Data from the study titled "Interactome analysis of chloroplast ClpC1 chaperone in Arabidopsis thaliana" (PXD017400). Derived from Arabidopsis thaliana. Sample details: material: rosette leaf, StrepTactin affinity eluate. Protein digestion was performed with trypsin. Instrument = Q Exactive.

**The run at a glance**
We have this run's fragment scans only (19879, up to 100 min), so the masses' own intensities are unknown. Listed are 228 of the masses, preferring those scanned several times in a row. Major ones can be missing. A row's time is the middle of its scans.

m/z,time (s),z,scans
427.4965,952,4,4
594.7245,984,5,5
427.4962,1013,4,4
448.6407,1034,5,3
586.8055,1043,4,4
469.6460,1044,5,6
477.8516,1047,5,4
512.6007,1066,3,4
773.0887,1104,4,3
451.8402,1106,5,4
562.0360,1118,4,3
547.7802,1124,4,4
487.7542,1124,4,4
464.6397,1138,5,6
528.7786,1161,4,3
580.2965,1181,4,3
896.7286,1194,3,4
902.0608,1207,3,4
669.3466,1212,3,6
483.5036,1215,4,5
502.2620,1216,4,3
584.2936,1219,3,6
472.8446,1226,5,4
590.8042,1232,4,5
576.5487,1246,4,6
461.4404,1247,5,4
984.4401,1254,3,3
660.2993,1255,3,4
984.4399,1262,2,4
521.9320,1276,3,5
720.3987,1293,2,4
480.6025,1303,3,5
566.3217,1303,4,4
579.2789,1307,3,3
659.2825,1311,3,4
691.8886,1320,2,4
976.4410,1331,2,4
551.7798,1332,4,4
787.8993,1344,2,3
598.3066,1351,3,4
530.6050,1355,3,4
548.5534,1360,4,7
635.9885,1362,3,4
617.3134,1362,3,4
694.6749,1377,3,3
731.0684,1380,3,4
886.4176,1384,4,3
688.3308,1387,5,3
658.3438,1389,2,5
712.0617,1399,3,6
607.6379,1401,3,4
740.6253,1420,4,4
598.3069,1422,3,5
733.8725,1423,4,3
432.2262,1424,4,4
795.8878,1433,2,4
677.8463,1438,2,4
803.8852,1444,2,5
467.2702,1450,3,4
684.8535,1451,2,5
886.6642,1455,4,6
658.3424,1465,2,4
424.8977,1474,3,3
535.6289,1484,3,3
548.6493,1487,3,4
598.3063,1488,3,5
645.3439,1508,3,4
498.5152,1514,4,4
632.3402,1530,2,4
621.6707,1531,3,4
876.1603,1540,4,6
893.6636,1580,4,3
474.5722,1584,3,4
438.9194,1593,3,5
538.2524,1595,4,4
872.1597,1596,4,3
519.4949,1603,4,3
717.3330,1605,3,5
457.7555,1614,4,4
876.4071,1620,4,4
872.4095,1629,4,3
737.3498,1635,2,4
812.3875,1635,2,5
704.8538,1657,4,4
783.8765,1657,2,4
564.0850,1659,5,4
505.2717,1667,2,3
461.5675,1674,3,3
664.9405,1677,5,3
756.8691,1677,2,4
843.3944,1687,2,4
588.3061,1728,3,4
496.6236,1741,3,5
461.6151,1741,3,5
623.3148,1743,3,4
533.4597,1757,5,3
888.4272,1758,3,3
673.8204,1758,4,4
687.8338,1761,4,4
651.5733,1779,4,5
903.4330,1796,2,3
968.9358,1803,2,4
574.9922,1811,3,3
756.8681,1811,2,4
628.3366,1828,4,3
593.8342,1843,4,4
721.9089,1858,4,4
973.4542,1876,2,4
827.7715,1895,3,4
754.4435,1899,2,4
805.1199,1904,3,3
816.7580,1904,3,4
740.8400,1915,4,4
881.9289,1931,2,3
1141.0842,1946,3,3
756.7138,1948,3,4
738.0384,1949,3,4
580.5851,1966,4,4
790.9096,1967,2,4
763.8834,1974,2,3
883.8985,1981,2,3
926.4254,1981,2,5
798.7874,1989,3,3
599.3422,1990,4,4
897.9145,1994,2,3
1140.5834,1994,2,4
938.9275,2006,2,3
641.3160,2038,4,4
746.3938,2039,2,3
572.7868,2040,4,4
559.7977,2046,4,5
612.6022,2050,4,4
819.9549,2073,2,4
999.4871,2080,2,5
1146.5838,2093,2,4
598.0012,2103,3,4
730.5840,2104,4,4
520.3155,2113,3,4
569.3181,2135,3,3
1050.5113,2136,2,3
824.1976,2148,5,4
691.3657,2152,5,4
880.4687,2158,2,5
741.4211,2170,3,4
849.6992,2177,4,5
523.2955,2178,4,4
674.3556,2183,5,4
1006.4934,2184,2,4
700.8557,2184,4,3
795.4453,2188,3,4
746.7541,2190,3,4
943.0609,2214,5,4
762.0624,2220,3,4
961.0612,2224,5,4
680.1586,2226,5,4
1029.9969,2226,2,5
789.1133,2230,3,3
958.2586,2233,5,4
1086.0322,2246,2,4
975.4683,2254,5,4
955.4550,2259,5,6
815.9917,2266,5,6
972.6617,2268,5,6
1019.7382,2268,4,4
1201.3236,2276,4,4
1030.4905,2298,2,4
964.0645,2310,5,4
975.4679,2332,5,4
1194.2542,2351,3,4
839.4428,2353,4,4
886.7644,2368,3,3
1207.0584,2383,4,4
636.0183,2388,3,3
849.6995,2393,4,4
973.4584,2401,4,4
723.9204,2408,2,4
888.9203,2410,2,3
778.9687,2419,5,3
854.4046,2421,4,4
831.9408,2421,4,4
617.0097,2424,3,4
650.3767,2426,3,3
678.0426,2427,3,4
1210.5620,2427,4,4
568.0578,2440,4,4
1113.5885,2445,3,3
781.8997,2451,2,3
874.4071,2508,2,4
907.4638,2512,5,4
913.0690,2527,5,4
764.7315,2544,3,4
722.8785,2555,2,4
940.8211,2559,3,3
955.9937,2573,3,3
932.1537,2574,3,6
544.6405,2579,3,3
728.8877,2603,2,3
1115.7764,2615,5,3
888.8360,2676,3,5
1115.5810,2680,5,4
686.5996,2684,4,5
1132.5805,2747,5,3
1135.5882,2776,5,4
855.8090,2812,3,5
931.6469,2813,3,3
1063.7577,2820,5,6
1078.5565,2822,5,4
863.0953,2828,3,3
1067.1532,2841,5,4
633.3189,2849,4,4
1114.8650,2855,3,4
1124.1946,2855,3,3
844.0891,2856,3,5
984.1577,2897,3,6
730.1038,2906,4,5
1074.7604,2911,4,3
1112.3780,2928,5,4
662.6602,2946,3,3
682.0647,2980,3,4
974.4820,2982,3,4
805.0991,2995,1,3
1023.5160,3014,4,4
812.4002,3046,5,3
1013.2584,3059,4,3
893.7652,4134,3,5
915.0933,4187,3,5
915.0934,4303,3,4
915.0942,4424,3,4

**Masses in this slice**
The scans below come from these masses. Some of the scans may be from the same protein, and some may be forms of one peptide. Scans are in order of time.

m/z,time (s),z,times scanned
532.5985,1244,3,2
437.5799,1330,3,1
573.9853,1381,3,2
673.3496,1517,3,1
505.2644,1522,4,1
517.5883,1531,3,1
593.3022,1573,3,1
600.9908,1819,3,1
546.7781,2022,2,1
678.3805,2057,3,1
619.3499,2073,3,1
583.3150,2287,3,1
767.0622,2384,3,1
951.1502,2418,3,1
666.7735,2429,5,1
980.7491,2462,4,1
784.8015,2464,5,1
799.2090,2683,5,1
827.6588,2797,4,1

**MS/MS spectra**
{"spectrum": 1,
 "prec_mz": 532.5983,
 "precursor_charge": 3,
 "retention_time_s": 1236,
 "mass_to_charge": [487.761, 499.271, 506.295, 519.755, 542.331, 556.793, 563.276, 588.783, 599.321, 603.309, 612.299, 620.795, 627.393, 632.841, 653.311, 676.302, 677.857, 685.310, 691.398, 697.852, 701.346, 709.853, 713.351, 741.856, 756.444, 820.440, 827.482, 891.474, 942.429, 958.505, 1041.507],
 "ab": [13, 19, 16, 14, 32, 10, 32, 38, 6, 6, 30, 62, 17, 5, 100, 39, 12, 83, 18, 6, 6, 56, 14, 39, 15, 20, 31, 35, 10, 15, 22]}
Peaks accounted for: y(8)-CH4SO++ = 487.76, y(8)++ = 519.76, y(9)++ = 563.28, y(10)++ = 620.80, y(11)-CH4SO++ = 653.31, y(11)-H2O++ = 676.30, y(11)++ = 685.31, y(5) = 691.40, y(12)-CH4SO++ = 709.85, y(12)++ = 741.86, y(6) = 820.44, y(7) = 891.47
Candidate: LLEDSM[+15.9949]AEK[+57.0215]MLSR
Conf.: low
Competing matches: LLEDSM[+15.9949]AEKM[+57.0215]LSR - very low

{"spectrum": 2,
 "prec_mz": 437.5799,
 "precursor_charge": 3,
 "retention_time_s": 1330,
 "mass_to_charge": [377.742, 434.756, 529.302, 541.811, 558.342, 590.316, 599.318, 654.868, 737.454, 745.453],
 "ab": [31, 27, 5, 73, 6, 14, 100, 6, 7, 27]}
Peaks accounted for: y(7)++ = 377.74, y(8)++ = 434.76, y(10)++ = 541.81, y(5) = 558.34, y(11)-H2O++ = 590.32, y(11)++ = 599.32, y(7)-NH3 = 737.45
Candidate: LDDVNPVGLGRR
Conf.: fairly high

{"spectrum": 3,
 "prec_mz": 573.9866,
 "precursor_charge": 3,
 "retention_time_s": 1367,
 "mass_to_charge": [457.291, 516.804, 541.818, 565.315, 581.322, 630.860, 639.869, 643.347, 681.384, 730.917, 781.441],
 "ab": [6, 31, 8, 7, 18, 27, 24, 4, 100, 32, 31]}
Peaks accounted for: y(8)++ = 516.80, y(4) = 565.32, y(9)++ = 581.32, y(10)++ = 630.86, y(11)++ = 681.38, y(12)++ = 730.92, y(13)++ = 781.44
Candidate: GTTVTVEPEKLSFRR
Conf.: high

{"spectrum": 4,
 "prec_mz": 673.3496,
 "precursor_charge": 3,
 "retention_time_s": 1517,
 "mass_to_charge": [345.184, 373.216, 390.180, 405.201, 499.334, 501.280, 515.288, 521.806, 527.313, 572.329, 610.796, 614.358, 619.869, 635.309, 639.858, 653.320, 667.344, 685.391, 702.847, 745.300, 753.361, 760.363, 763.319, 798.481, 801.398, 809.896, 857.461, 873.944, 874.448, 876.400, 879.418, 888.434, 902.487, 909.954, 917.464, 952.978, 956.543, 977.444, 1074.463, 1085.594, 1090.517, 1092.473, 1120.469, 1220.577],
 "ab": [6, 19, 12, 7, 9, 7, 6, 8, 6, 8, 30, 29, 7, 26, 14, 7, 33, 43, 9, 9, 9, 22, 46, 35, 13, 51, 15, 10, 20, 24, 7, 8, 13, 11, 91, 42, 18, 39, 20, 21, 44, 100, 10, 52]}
Peaks accounted for: y(3) = 405.20, b(5) = 499.33, y(10)++ = 610.80, b(6) = 614.36, precursor-H2O+++ = 667.34, b(7) = 685.39, y(12)++ = 702.85, y(6)-H2O = 745.30, y(13)++ = 760.36, y(6) = 763.32, b(8) = 798.48, y(14)-NH3++ = 801.40, y(14)++ = 809.90, y(15)++ = 873.94, y(15)++ iso1 = 874.45, y(7) = 876.40, y(16)++ = 917.46, y(17)++ = 952.98, y(8) = 977.44, y(9)-H2O = 1074.46, y(9) = 1092.47, y(10) = 1220.58
Candidate: LASKVDAIKDTLENDEEK
Conf.: high

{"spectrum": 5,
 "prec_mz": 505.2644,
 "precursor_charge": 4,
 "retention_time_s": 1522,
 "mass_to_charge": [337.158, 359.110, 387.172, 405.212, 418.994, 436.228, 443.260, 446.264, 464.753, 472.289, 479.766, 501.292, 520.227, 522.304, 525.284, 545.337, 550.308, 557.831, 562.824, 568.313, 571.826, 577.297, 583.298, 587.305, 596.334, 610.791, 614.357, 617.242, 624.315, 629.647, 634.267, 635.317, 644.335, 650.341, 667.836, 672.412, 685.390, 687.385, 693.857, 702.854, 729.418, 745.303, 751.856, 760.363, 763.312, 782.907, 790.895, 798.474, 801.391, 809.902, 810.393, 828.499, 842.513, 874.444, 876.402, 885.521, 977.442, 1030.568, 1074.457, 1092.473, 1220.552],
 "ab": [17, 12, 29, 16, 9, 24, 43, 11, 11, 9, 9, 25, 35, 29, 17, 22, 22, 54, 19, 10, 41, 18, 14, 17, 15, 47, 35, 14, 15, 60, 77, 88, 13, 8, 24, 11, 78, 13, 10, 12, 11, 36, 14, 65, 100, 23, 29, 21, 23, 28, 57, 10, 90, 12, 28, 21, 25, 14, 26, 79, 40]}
The same neutral mass as scan 4, at another charge and at about the same time. The peaks in common include that scan's y(7), y(8), y(9), y(10), y(10)++, y(12)++, y(13)++ and y(14)++.
Peaks accounted for: y(4) = 520.23, b(11)-H2O++ = 562.82, b(11)++ = 571.83, b(6)-H2O = 596.33, y(10)++ = 610.79, b(6) = 614.36, y(5)-NH3 = 617.24, y(5) = 634.27, b(7) = 685.39, y(12)++ = 702.85, y(6)-H2O = 745.30, y(13)-NH3++ = 751.86, y(13)++ = 760.36, y(6) = 763.31, b(8) = 798.47, y(14)-NH3++ = 801.39, y(14)++ = 809.90, y(7) = 876.40, y(8) = 977.44, y(9)-H2O = 1074.46, y(9) = 1092.47, y(10) = 1220.55
Candidate: LASKVDAIKDTLENDEEK
Conf.: high

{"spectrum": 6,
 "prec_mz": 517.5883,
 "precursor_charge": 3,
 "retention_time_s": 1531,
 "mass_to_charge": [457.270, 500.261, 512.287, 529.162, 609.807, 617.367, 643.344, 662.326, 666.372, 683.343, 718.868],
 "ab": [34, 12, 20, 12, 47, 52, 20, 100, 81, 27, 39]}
Peaks accounted for: y(10)++ = 609.81, y(5) = 617.37, y(11)++ = 683.34, y(12)++ = 718.87
Candidate: NAFDDEKNPYLPK
Conf.: fairly high

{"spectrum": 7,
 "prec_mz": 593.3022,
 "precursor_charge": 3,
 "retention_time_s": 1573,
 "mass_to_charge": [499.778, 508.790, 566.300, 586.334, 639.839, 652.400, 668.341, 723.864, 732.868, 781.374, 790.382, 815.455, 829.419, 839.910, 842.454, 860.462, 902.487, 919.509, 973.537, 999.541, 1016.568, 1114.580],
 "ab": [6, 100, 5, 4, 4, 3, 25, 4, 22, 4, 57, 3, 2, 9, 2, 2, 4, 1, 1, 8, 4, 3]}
Peaks accounted for: y(9)-H2O++ = 499.78, y(9)++ = 508.79, y(10)++ = 566.30, y(11)++ = 639.84, y(6)-NH3 = 652.40, y(12)++ = 668.34, y(13)-H2O++ = 723.86, y(13)++ = 732.87, y(14)-H2O++ = 781.37, y(14)++ = 790.38, y(7)-NH3 = 815.46, y(15)++ = 839.91, y(8)-NH3 = 902.49, y(8) = 919.51, y(9)-NH3 = 999.54, y(9) = 1016.57, y(10)-NH3 = 1114.58
Candidate: VVDEGFDPSYGARPLR
Conf.: high

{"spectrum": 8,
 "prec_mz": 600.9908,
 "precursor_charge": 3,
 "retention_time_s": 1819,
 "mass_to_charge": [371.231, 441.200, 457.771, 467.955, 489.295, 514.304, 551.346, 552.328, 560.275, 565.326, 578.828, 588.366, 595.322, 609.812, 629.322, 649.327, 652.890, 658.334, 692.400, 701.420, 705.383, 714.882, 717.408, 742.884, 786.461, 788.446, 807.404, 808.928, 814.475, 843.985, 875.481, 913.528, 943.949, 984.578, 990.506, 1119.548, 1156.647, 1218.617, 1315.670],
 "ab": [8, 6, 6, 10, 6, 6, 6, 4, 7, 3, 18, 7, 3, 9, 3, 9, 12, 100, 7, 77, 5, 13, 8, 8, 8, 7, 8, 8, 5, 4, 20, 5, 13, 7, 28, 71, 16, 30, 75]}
Peaks accounted for: internal-PVED = 441.20, y(3) = 489.30, y(9)++ = 560.28, y(4) = 588.37, y(10)++ = 609.81, y(11)++ = 658.33, y(12)++ = 714.88, y(5) = 717.41, y(6) = 788.45, y(14)++ = 808.93, y(7) = 875.48, y(8) = 990.51, y(9) = 1119.55, y(10) = 1218.62, y(11) = 1315.67
Candidate: ALSTLPVEDSAEVWKR
Conf.: high

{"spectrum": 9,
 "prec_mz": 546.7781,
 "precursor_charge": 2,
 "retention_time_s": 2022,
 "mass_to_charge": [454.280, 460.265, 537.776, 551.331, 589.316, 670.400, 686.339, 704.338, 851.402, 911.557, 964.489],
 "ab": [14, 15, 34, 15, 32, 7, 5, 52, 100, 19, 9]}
Peaks accounted for: y(3) = 460.27, precursor-H2O++ = 537.78, y(4) = 589.32, y(5)-H2O = 686.34, y(5) = 704.34, y(6) = 851.40, y(7) = 964.49
Candidate: QIFDEVWR
Conf.: high

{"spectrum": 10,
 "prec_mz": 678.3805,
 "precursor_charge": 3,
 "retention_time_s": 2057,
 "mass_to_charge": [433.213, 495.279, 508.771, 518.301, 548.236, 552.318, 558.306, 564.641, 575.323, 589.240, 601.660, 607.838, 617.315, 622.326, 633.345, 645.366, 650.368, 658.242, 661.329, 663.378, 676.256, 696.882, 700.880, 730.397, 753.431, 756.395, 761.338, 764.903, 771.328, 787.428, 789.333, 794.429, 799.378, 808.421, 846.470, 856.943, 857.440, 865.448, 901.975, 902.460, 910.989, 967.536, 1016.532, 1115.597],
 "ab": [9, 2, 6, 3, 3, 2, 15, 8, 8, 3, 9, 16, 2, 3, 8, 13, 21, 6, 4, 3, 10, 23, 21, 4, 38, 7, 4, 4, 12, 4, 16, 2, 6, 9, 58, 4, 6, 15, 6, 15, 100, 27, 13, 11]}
Peaks accounted for: internal-IQYI = 518.30, y(4) = 552.32, y(9)++ = 575.32, y(11)++ = 696.88, y(12)++ = 753.43, y(13)++ = 846.47, y(14)-H2O++ = 901.98, y(14)++ = 910.99, y(15)++ = 967.54
Candidate: VLEWLKDRAEIQYITR
Conf.: fairly high

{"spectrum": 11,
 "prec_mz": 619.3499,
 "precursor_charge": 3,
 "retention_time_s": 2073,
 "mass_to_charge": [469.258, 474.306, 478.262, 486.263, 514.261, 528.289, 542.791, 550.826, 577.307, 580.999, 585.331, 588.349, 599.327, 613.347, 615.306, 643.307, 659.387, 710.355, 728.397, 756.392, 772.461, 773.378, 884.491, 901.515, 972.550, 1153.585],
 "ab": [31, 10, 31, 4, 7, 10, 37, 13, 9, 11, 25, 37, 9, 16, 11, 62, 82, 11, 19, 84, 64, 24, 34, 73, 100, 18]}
Peaks accounted for: b(8)-H2O++ = 469.26, y(4) = 474.31, b(8)++ = 478.26, b(4) = 514.26, b(9)++ = 542.79, y(10)++ = 550.83, y(5) = 588.35, b(10)++ = 599.33, precursor-H2O+++ = 613.35, b(5) = 643.31, y(6) = 659.39, a(6) = 728.40, b(6) = 756.39, y(7) = 772.46, b(7) = 884.49, y(8) = 901.52, y(9) = 972.55
Candidate: DREIELKAEIANVLSR
Conf.: high

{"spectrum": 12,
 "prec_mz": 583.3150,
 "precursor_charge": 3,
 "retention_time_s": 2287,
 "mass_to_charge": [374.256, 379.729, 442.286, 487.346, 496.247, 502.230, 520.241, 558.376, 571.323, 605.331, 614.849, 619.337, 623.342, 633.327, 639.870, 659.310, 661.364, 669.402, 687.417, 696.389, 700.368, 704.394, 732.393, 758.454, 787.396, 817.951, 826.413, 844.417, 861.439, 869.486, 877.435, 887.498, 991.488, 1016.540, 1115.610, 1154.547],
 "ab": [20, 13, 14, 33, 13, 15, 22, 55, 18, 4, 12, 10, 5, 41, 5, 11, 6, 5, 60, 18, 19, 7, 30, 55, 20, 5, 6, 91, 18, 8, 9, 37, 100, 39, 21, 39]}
Peaks accounted for: y(3) = 374.26, y(7)++ = 379.73, b(4)-H2O = 502.23, b(4) = 520.24, y(5) = 558.38, a(5) = 605.33, y(11)++ = 614.85, b(5) = 633.33, y(6)-H2O = 669.40, y(6) = 687.42, y(12)++ = 696.39, b(6) = 732.39, y(7) = 758.45, y(14)++ = 817.95, b(7)-NH3 = 844.42, b(7) = 861.44, y(8)-H2O = 869.49, y(8) = 887.50, y(9) = 1016.54, y(10) = 1115.61
Candidate: [+42.0106]-ADKYIVEEAEALAKR
Conf.: high

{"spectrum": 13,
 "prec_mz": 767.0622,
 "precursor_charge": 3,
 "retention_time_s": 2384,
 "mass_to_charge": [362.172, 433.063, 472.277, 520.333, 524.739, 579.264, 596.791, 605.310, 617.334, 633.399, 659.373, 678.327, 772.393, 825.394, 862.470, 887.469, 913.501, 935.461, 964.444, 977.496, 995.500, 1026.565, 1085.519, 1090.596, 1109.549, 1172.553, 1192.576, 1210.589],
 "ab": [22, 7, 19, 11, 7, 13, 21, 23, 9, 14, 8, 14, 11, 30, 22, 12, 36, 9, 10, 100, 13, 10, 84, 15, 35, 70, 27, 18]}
Peaks accounted for: no assignments
Candidate: no peptide assigned

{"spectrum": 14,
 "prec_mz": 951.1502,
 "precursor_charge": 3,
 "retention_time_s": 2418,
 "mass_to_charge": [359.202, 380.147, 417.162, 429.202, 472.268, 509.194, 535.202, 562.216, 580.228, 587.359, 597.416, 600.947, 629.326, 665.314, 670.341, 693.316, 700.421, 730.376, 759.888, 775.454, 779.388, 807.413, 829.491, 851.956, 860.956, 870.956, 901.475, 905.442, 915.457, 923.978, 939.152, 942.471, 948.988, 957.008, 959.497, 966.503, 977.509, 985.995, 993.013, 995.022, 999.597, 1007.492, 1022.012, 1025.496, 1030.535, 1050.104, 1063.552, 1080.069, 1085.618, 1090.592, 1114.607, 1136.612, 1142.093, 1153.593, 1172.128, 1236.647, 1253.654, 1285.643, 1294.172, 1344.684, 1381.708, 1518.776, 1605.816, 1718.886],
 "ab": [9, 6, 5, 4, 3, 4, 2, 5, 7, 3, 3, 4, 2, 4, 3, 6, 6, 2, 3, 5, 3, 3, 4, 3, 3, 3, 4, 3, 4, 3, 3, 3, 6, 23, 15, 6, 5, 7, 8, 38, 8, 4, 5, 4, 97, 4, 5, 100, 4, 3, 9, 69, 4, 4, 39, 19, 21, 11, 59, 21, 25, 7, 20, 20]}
Peaks accounted for: b(3) = 380.15, internal-TDEA = 417.16, internal-DEAL = 429.20, b(4) = 509.19, b(5)-H2O = 562.22, b(5) = 580.23, a(6) = 665.31, b(6) = 693.32, y(12)++ = 759.89, y(6) = 775.45, y(15)-NH3++ = 915.46, y(15)++ = 923.98, y(16)++ = 959.50, y(8) = 977.51, y(17)-H2O++ = 986.00, y(17)++ = 995.02, y(18)-NH3++ = 1022.01, y(18)++ = 1030.54, y(19)++ = 1080.07, y(9) = 1090.59, y(20)++ = 1136.61, y(21)++ = 1172.13, y(22)++ = 1236.65, y(10) = 1253.65, y(23)-NH3++ = 1285.64, y(23)++ = 1294.17, y(24)++ = 1344.68, y(11) = 1381.71, y(12) = 1518.78, y(13) = 1605.82, y(14) = 1718.89
Candidate: YTDEALVAAAQLSHQYISDRFLPDK
Conf.: high

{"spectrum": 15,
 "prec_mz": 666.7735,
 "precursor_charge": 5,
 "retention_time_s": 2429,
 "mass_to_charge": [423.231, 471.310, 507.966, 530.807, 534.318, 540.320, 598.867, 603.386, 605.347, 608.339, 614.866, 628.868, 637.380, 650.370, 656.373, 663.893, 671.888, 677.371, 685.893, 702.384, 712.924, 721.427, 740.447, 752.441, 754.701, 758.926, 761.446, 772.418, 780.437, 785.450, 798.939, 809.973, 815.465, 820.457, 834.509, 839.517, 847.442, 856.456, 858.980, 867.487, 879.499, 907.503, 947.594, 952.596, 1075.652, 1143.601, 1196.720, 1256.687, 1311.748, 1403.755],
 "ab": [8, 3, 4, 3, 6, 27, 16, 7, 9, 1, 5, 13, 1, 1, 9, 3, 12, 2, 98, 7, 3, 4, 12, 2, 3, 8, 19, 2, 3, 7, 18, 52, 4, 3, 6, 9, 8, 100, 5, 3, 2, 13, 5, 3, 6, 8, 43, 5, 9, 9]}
Peaks accounted for: y(13)+++ = 507.97, b(9)++ = 530.81, y(14)+++ = 540.32, y(10)++ = 598.87, y(5) = 603.39, b(11)++ = 628.87, y(11)++ = 656.37, b(12)-NH3++ = 677.37, b(12)++ = 685.89, y(12)++ = 712.92, y(6) = 740.45, y(13)-H2O++ = 752.44, y(13)++ = 761.45, b(14)++ = 798.94, y(14)++ = 809.97, y(7) = 839.52, b(15)-H2O++ = 847.44, b(15)++ = 856.46, y(15)-NH3++ = 858.98, y(15)++ = 867.49, y(8) = 952.60, y(10) = 1196.72, y(11) = 1311.75
Candidate: VRVPFSAFRPVNPEDPPLDPFLVHTLTIR
Conf.: fairly high

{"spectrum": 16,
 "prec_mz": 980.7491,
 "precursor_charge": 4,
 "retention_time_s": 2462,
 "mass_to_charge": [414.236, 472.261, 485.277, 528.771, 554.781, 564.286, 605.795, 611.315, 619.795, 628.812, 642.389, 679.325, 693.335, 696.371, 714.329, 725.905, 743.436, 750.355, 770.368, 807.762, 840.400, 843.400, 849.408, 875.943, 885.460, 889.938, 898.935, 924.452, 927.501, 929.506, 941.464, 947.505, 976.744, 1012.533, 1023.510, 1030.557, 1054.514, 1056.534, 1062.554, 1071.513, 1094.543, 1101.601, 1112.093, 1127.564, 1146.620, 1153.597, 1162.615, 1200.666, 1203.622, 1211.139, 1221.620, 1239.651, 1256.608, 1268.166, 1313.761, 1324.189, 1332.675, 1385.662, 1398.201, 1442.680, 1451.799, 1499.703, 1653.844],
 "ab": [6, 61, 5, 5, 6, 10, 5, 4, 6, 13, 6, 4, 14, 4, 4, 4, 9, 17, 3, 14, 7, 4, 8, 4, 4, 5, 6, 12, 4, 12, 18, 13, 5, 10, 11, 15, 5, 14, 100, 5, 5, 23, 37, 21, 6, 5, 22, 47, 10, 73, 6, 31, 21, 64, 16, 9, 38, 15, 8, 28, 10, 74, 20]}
Peaks accounted for: b(4) = 414.24, b(5) = 485.28, b(10)++ = 528.77, b(11)++ = 564.29, b(12)-H2O++ = 619.80, b(12)++ = 628.81, y(6) = 642.39, b(13)++ = 693.34, y(13)++ = 725.91, y(7) = 743.44, b(15)++ = 750.36, y(22)+++ = 807.76, b(17)-H2O++ = 840.40, b(17)++ = 849.41, b(18)-H2O++ = 889.94, b(18)++ = 898.94, b(9) = 927.50, y(8) = 929.51, y(17)++ = 947.51, y(9)-H2O = 1012.53, y(9) = 1030.56, b(10) = 1056.53, y(19)++ = 1062.55, y(10) = 1101.60, y(20)++ = 1112.09, b(11) = 1127.56, y(21)-H2O++ = 1153.60, y(21)++ = 1162.62, y(11) = 1200.67, y(22)++ = 1211.14, y(23)++ = 1239.65, b(12) = 1256.61, y(24)++ = 1268.17, y(12) = 1313.76, y(25)-NH3++ = 1324.19, y(25)++ = 1332.68, b(13) = 1385.66, b(14) = 1442.68, b(15) = 1499.70
Candidate: GKEVAKAENEAEEGGPTVTESDIQHIVATWTGIPVEK
Conf.: high

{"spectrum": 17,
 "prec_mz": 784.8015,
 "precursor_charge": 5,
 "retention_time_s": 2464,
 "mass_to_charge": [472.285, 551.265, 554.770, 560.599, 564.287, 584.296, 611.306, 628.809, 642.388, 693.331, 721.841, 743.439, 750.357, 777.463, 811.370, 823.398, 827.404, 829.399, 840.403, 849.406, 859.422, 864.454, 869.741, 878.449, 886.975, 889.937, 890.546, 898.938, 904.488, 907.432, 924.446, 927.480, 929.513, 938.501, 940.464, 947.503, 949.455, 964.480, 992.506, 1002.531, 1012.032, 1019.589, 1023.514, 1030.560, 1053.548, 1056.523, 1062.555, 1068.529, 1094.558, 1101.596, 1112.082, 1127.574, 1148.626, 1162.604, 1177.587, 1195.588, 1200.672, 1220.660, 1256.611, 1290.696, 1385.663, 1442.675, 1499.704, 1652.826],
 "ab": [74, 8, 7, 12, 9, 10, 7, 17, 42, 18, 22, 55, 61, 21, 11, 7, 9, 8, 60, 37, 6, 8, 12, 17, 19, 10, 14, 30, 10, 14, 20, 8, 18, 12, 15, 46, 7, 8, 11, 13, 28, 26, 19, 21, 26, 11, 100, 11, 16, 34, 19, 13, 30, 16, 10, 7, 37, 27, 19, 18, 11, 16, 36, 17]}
Same neutral mass as scan 16, at another charge and at about the same time. Recurring here: scan 16's y(8), y(9), y(10), y(11), y(17)++, y(19)++, y(20)++ and y(21)++.
Peaks accounted for: y(4) = 472.29, b(11)++ = 564.29, b(12)++ = 628.81, y(6) = 642.39, b(13)++ = 693.33, b(14)++ = 721.84, y(7) = 743.44, b(15)++ = 750.36, b(17)-H2O++ = 840.40, b(17)++ = 849.41, b(25)+++ = 869.74, b(18)-H2O++ = 889.94, b(18)++ = 898.94, b(26)+++ = 907.43, b(9) = 927.48, y(8) = 929.51, y(17)-H2O++ = 938.50, b(27)+++ = 940.46, y(17)++ = 947.50, b(19)++ = 949.46, y(18)++ = 1012.03, y(9) = 1030.56, y(19)-H2O++ = 1053.55, b(10) = 1056.52, y(19)++ = 1062.56, y(10) = 1101.60, y(20)++ = 1112.08, b(11) = 1127.57, y(21)++ = 1162.60, y(11) = 1200.67, b(12) = 1256.61, b(13) = 1385.66, b(14) = 1442.68, b(15) = 1499.70
Candidate: GKEVAKAENEAEEGGPTVTESDIQHIVATWTGIPVEK
Conf.: high

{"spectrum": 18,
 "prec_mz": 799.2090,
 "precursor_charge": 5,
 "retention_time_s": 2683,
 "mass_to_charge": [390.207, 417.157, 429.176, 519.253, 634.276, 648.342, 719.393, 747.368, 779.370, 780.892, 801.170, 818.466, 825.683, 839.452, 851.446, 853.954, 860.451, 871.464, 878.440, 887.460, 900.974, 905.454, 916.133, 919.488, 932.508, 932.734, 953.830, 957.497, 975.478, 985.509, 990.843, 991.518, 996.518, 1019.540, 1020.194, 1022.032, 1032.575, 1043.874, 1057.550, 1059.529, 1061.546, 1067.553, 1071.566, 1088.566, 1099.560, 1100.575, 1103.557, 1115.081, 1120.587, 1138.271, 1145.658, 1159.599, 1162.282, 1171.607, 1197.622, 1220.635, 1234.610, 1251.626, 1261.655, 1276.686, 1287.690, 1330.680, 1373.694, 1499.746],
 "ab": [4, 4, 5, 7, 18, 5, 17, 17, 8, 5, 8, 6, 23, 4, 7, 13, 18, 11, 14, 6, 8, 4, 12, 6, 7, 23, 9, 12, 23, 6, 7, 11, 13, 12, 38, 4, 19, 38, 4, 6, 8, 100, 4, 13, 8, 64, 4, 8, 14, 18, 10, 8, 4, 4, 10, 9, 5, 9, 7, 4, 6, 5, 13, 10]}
Peaks accounted for: y(4) = 390.21, y(5) = 519.25, y(6) = 634.28, y(7) = 747.37, y(8) = 860.45, y(16)-H2O++ = 871.46, y(24)+++ = 916.13, y(25)+++ = 953.83, y(9) = 975.48, y(26)+++ = 996.52, y(27)+++ = 1020.19, y(28)+++ = 1043.87, y(29)+++ = 1067.55, y(10) = 1088.57, y(30)+++ = 1100.58, y(31)+++ = 1138.27, y(11) = 1159.60, y(21)++ = 1197.62, y(22)++ = 1261.66, y(12) = 1287.69, y(24)++ = 1373.69
Candidate: YTDEALVAAAQLSHQYISDRFLPDKAIDLIDEAGSR
Conf.: high

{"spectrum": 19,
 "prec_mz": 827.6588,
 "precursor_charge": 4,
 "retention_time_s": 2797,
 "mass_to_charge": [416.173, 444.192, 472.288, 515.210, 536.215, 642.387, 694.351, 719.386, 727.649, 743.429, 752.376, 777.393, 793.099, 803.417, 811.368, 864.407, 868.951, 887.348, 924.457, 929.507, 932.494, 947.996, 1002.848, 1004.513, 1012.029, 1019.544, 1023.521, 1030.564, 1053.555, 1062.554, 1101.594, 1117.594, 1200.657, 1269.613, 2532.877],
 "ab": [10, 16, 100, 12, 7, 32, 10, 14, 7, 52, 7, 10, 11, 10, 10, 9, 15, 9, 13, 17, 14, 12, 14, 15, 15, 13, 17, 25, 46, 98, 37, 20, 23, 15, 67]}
Compared with scan 16, this peptide measures about 612.36 Da lighter. Shared peaks include that scan's y(6), y(7), y(8), y(9), y(10), y(11) and y(19)++. Moved by the same mass: scan 16's b(11) to 515.21 (b(5) here), b(15) to 887.35 (b(9) here).
Peaks accounted for: b(5) = 515.21, y(6) = 642.39, y(7) = 743.43, b(9) = 887.35, y(8) = 929.51, y(18)++ = 1012.03, y(9) = 1030.56, y(19)-H2O++ = 1053.56, y(19)++ = 1062.55, y(10) = 1101.59, y(11) = 1200.66
Candidate: AENEAEEGGPTVTESDIQHIVATWTGIPVEK
Conf.: fairly high

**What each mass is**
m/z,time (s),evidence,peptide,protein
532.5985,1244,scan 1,LLEDSM[+15.9949]AEK[+57.0215]MLSR (only a guess),"CLPC2, if the peptide is right"
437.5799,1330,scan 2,LDDVNPVGLGRR,HCF173
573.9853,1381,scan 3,GTTVTVEPEKLSFRR,SBT1.5
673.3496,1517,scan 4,LASKVDAIKDTLENDEEK,CPN60B2
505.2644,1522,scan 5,LASKVDAIKDTLENDEEK,CPN60B2
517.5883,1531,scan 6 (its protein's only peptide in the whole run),NAFDDEKNPYLPK,ASN3 (rests on one peptide)
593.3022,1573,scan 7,VVDEGFDPSYGARPLR,CLPC2
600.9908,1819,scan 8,ALSTLPVEDSAEVWKR,CSTF77
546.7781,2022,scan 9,QIFDEVWR,HCF173
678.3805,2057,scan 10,VLEWLKDRAEIQYITR,TIG
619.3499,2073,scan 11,DREIELKAEIANVLSR,CLPC2
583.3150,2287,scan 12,[+42.0106]-ADKYIVEEAEALAKR,CSTF77
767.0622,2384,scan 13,unknown,-
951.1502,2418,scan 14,YTDEALVAAAQLSHQYISDRFLPDK,CLPC2
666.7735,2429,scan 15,VRVPFSAFRPVNPEDPPLDPFLVHTLTIR,HCF173
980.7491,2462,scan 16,GKEVAKAENEAEEGGPTVTESDIQHIVATWTGIPVEK,CLPC2
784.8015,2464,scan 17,GKEVAKAENEAEEGGPTVTESDIQHIVATWTGIPVEK,CLPC2
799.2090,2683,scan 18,YTDEALVAAAQLSHQYISDRFLPDKAIDLIDEAGSR,CLPC2
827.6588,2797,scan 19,AENEAEEGGPTVTESDIQHIVATWTGIPVEK,CLPC2

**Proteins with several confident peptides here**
- Scans 2, 9 and 15: 3 peptides of Protein HIGH CHLOROPHYLL FLUORESCENCE PHENOTYPE 173, chloroplastic (HCF173, Q8W4D6). These scans cover residues 101-112, 115-122 and 401-429 of its 598 residues.
- Scans 7, 11, 14, 16, 17, 18 and 19: 6 peptides of Chaperone protein ClpC2, chloroplastic (CLPC2, Q9SXJ7). These scans cover residues 481-516, 559-611 and 875-890 of its 952 residues. Scan 1 may belong here too.
- Scans 8 and 12: 2 peptides of Cleavage stimulation factor subunit 77 (CSTF77, Q8GUP1). These scans cover residues 2-16 and 428-443 of its 734 residues.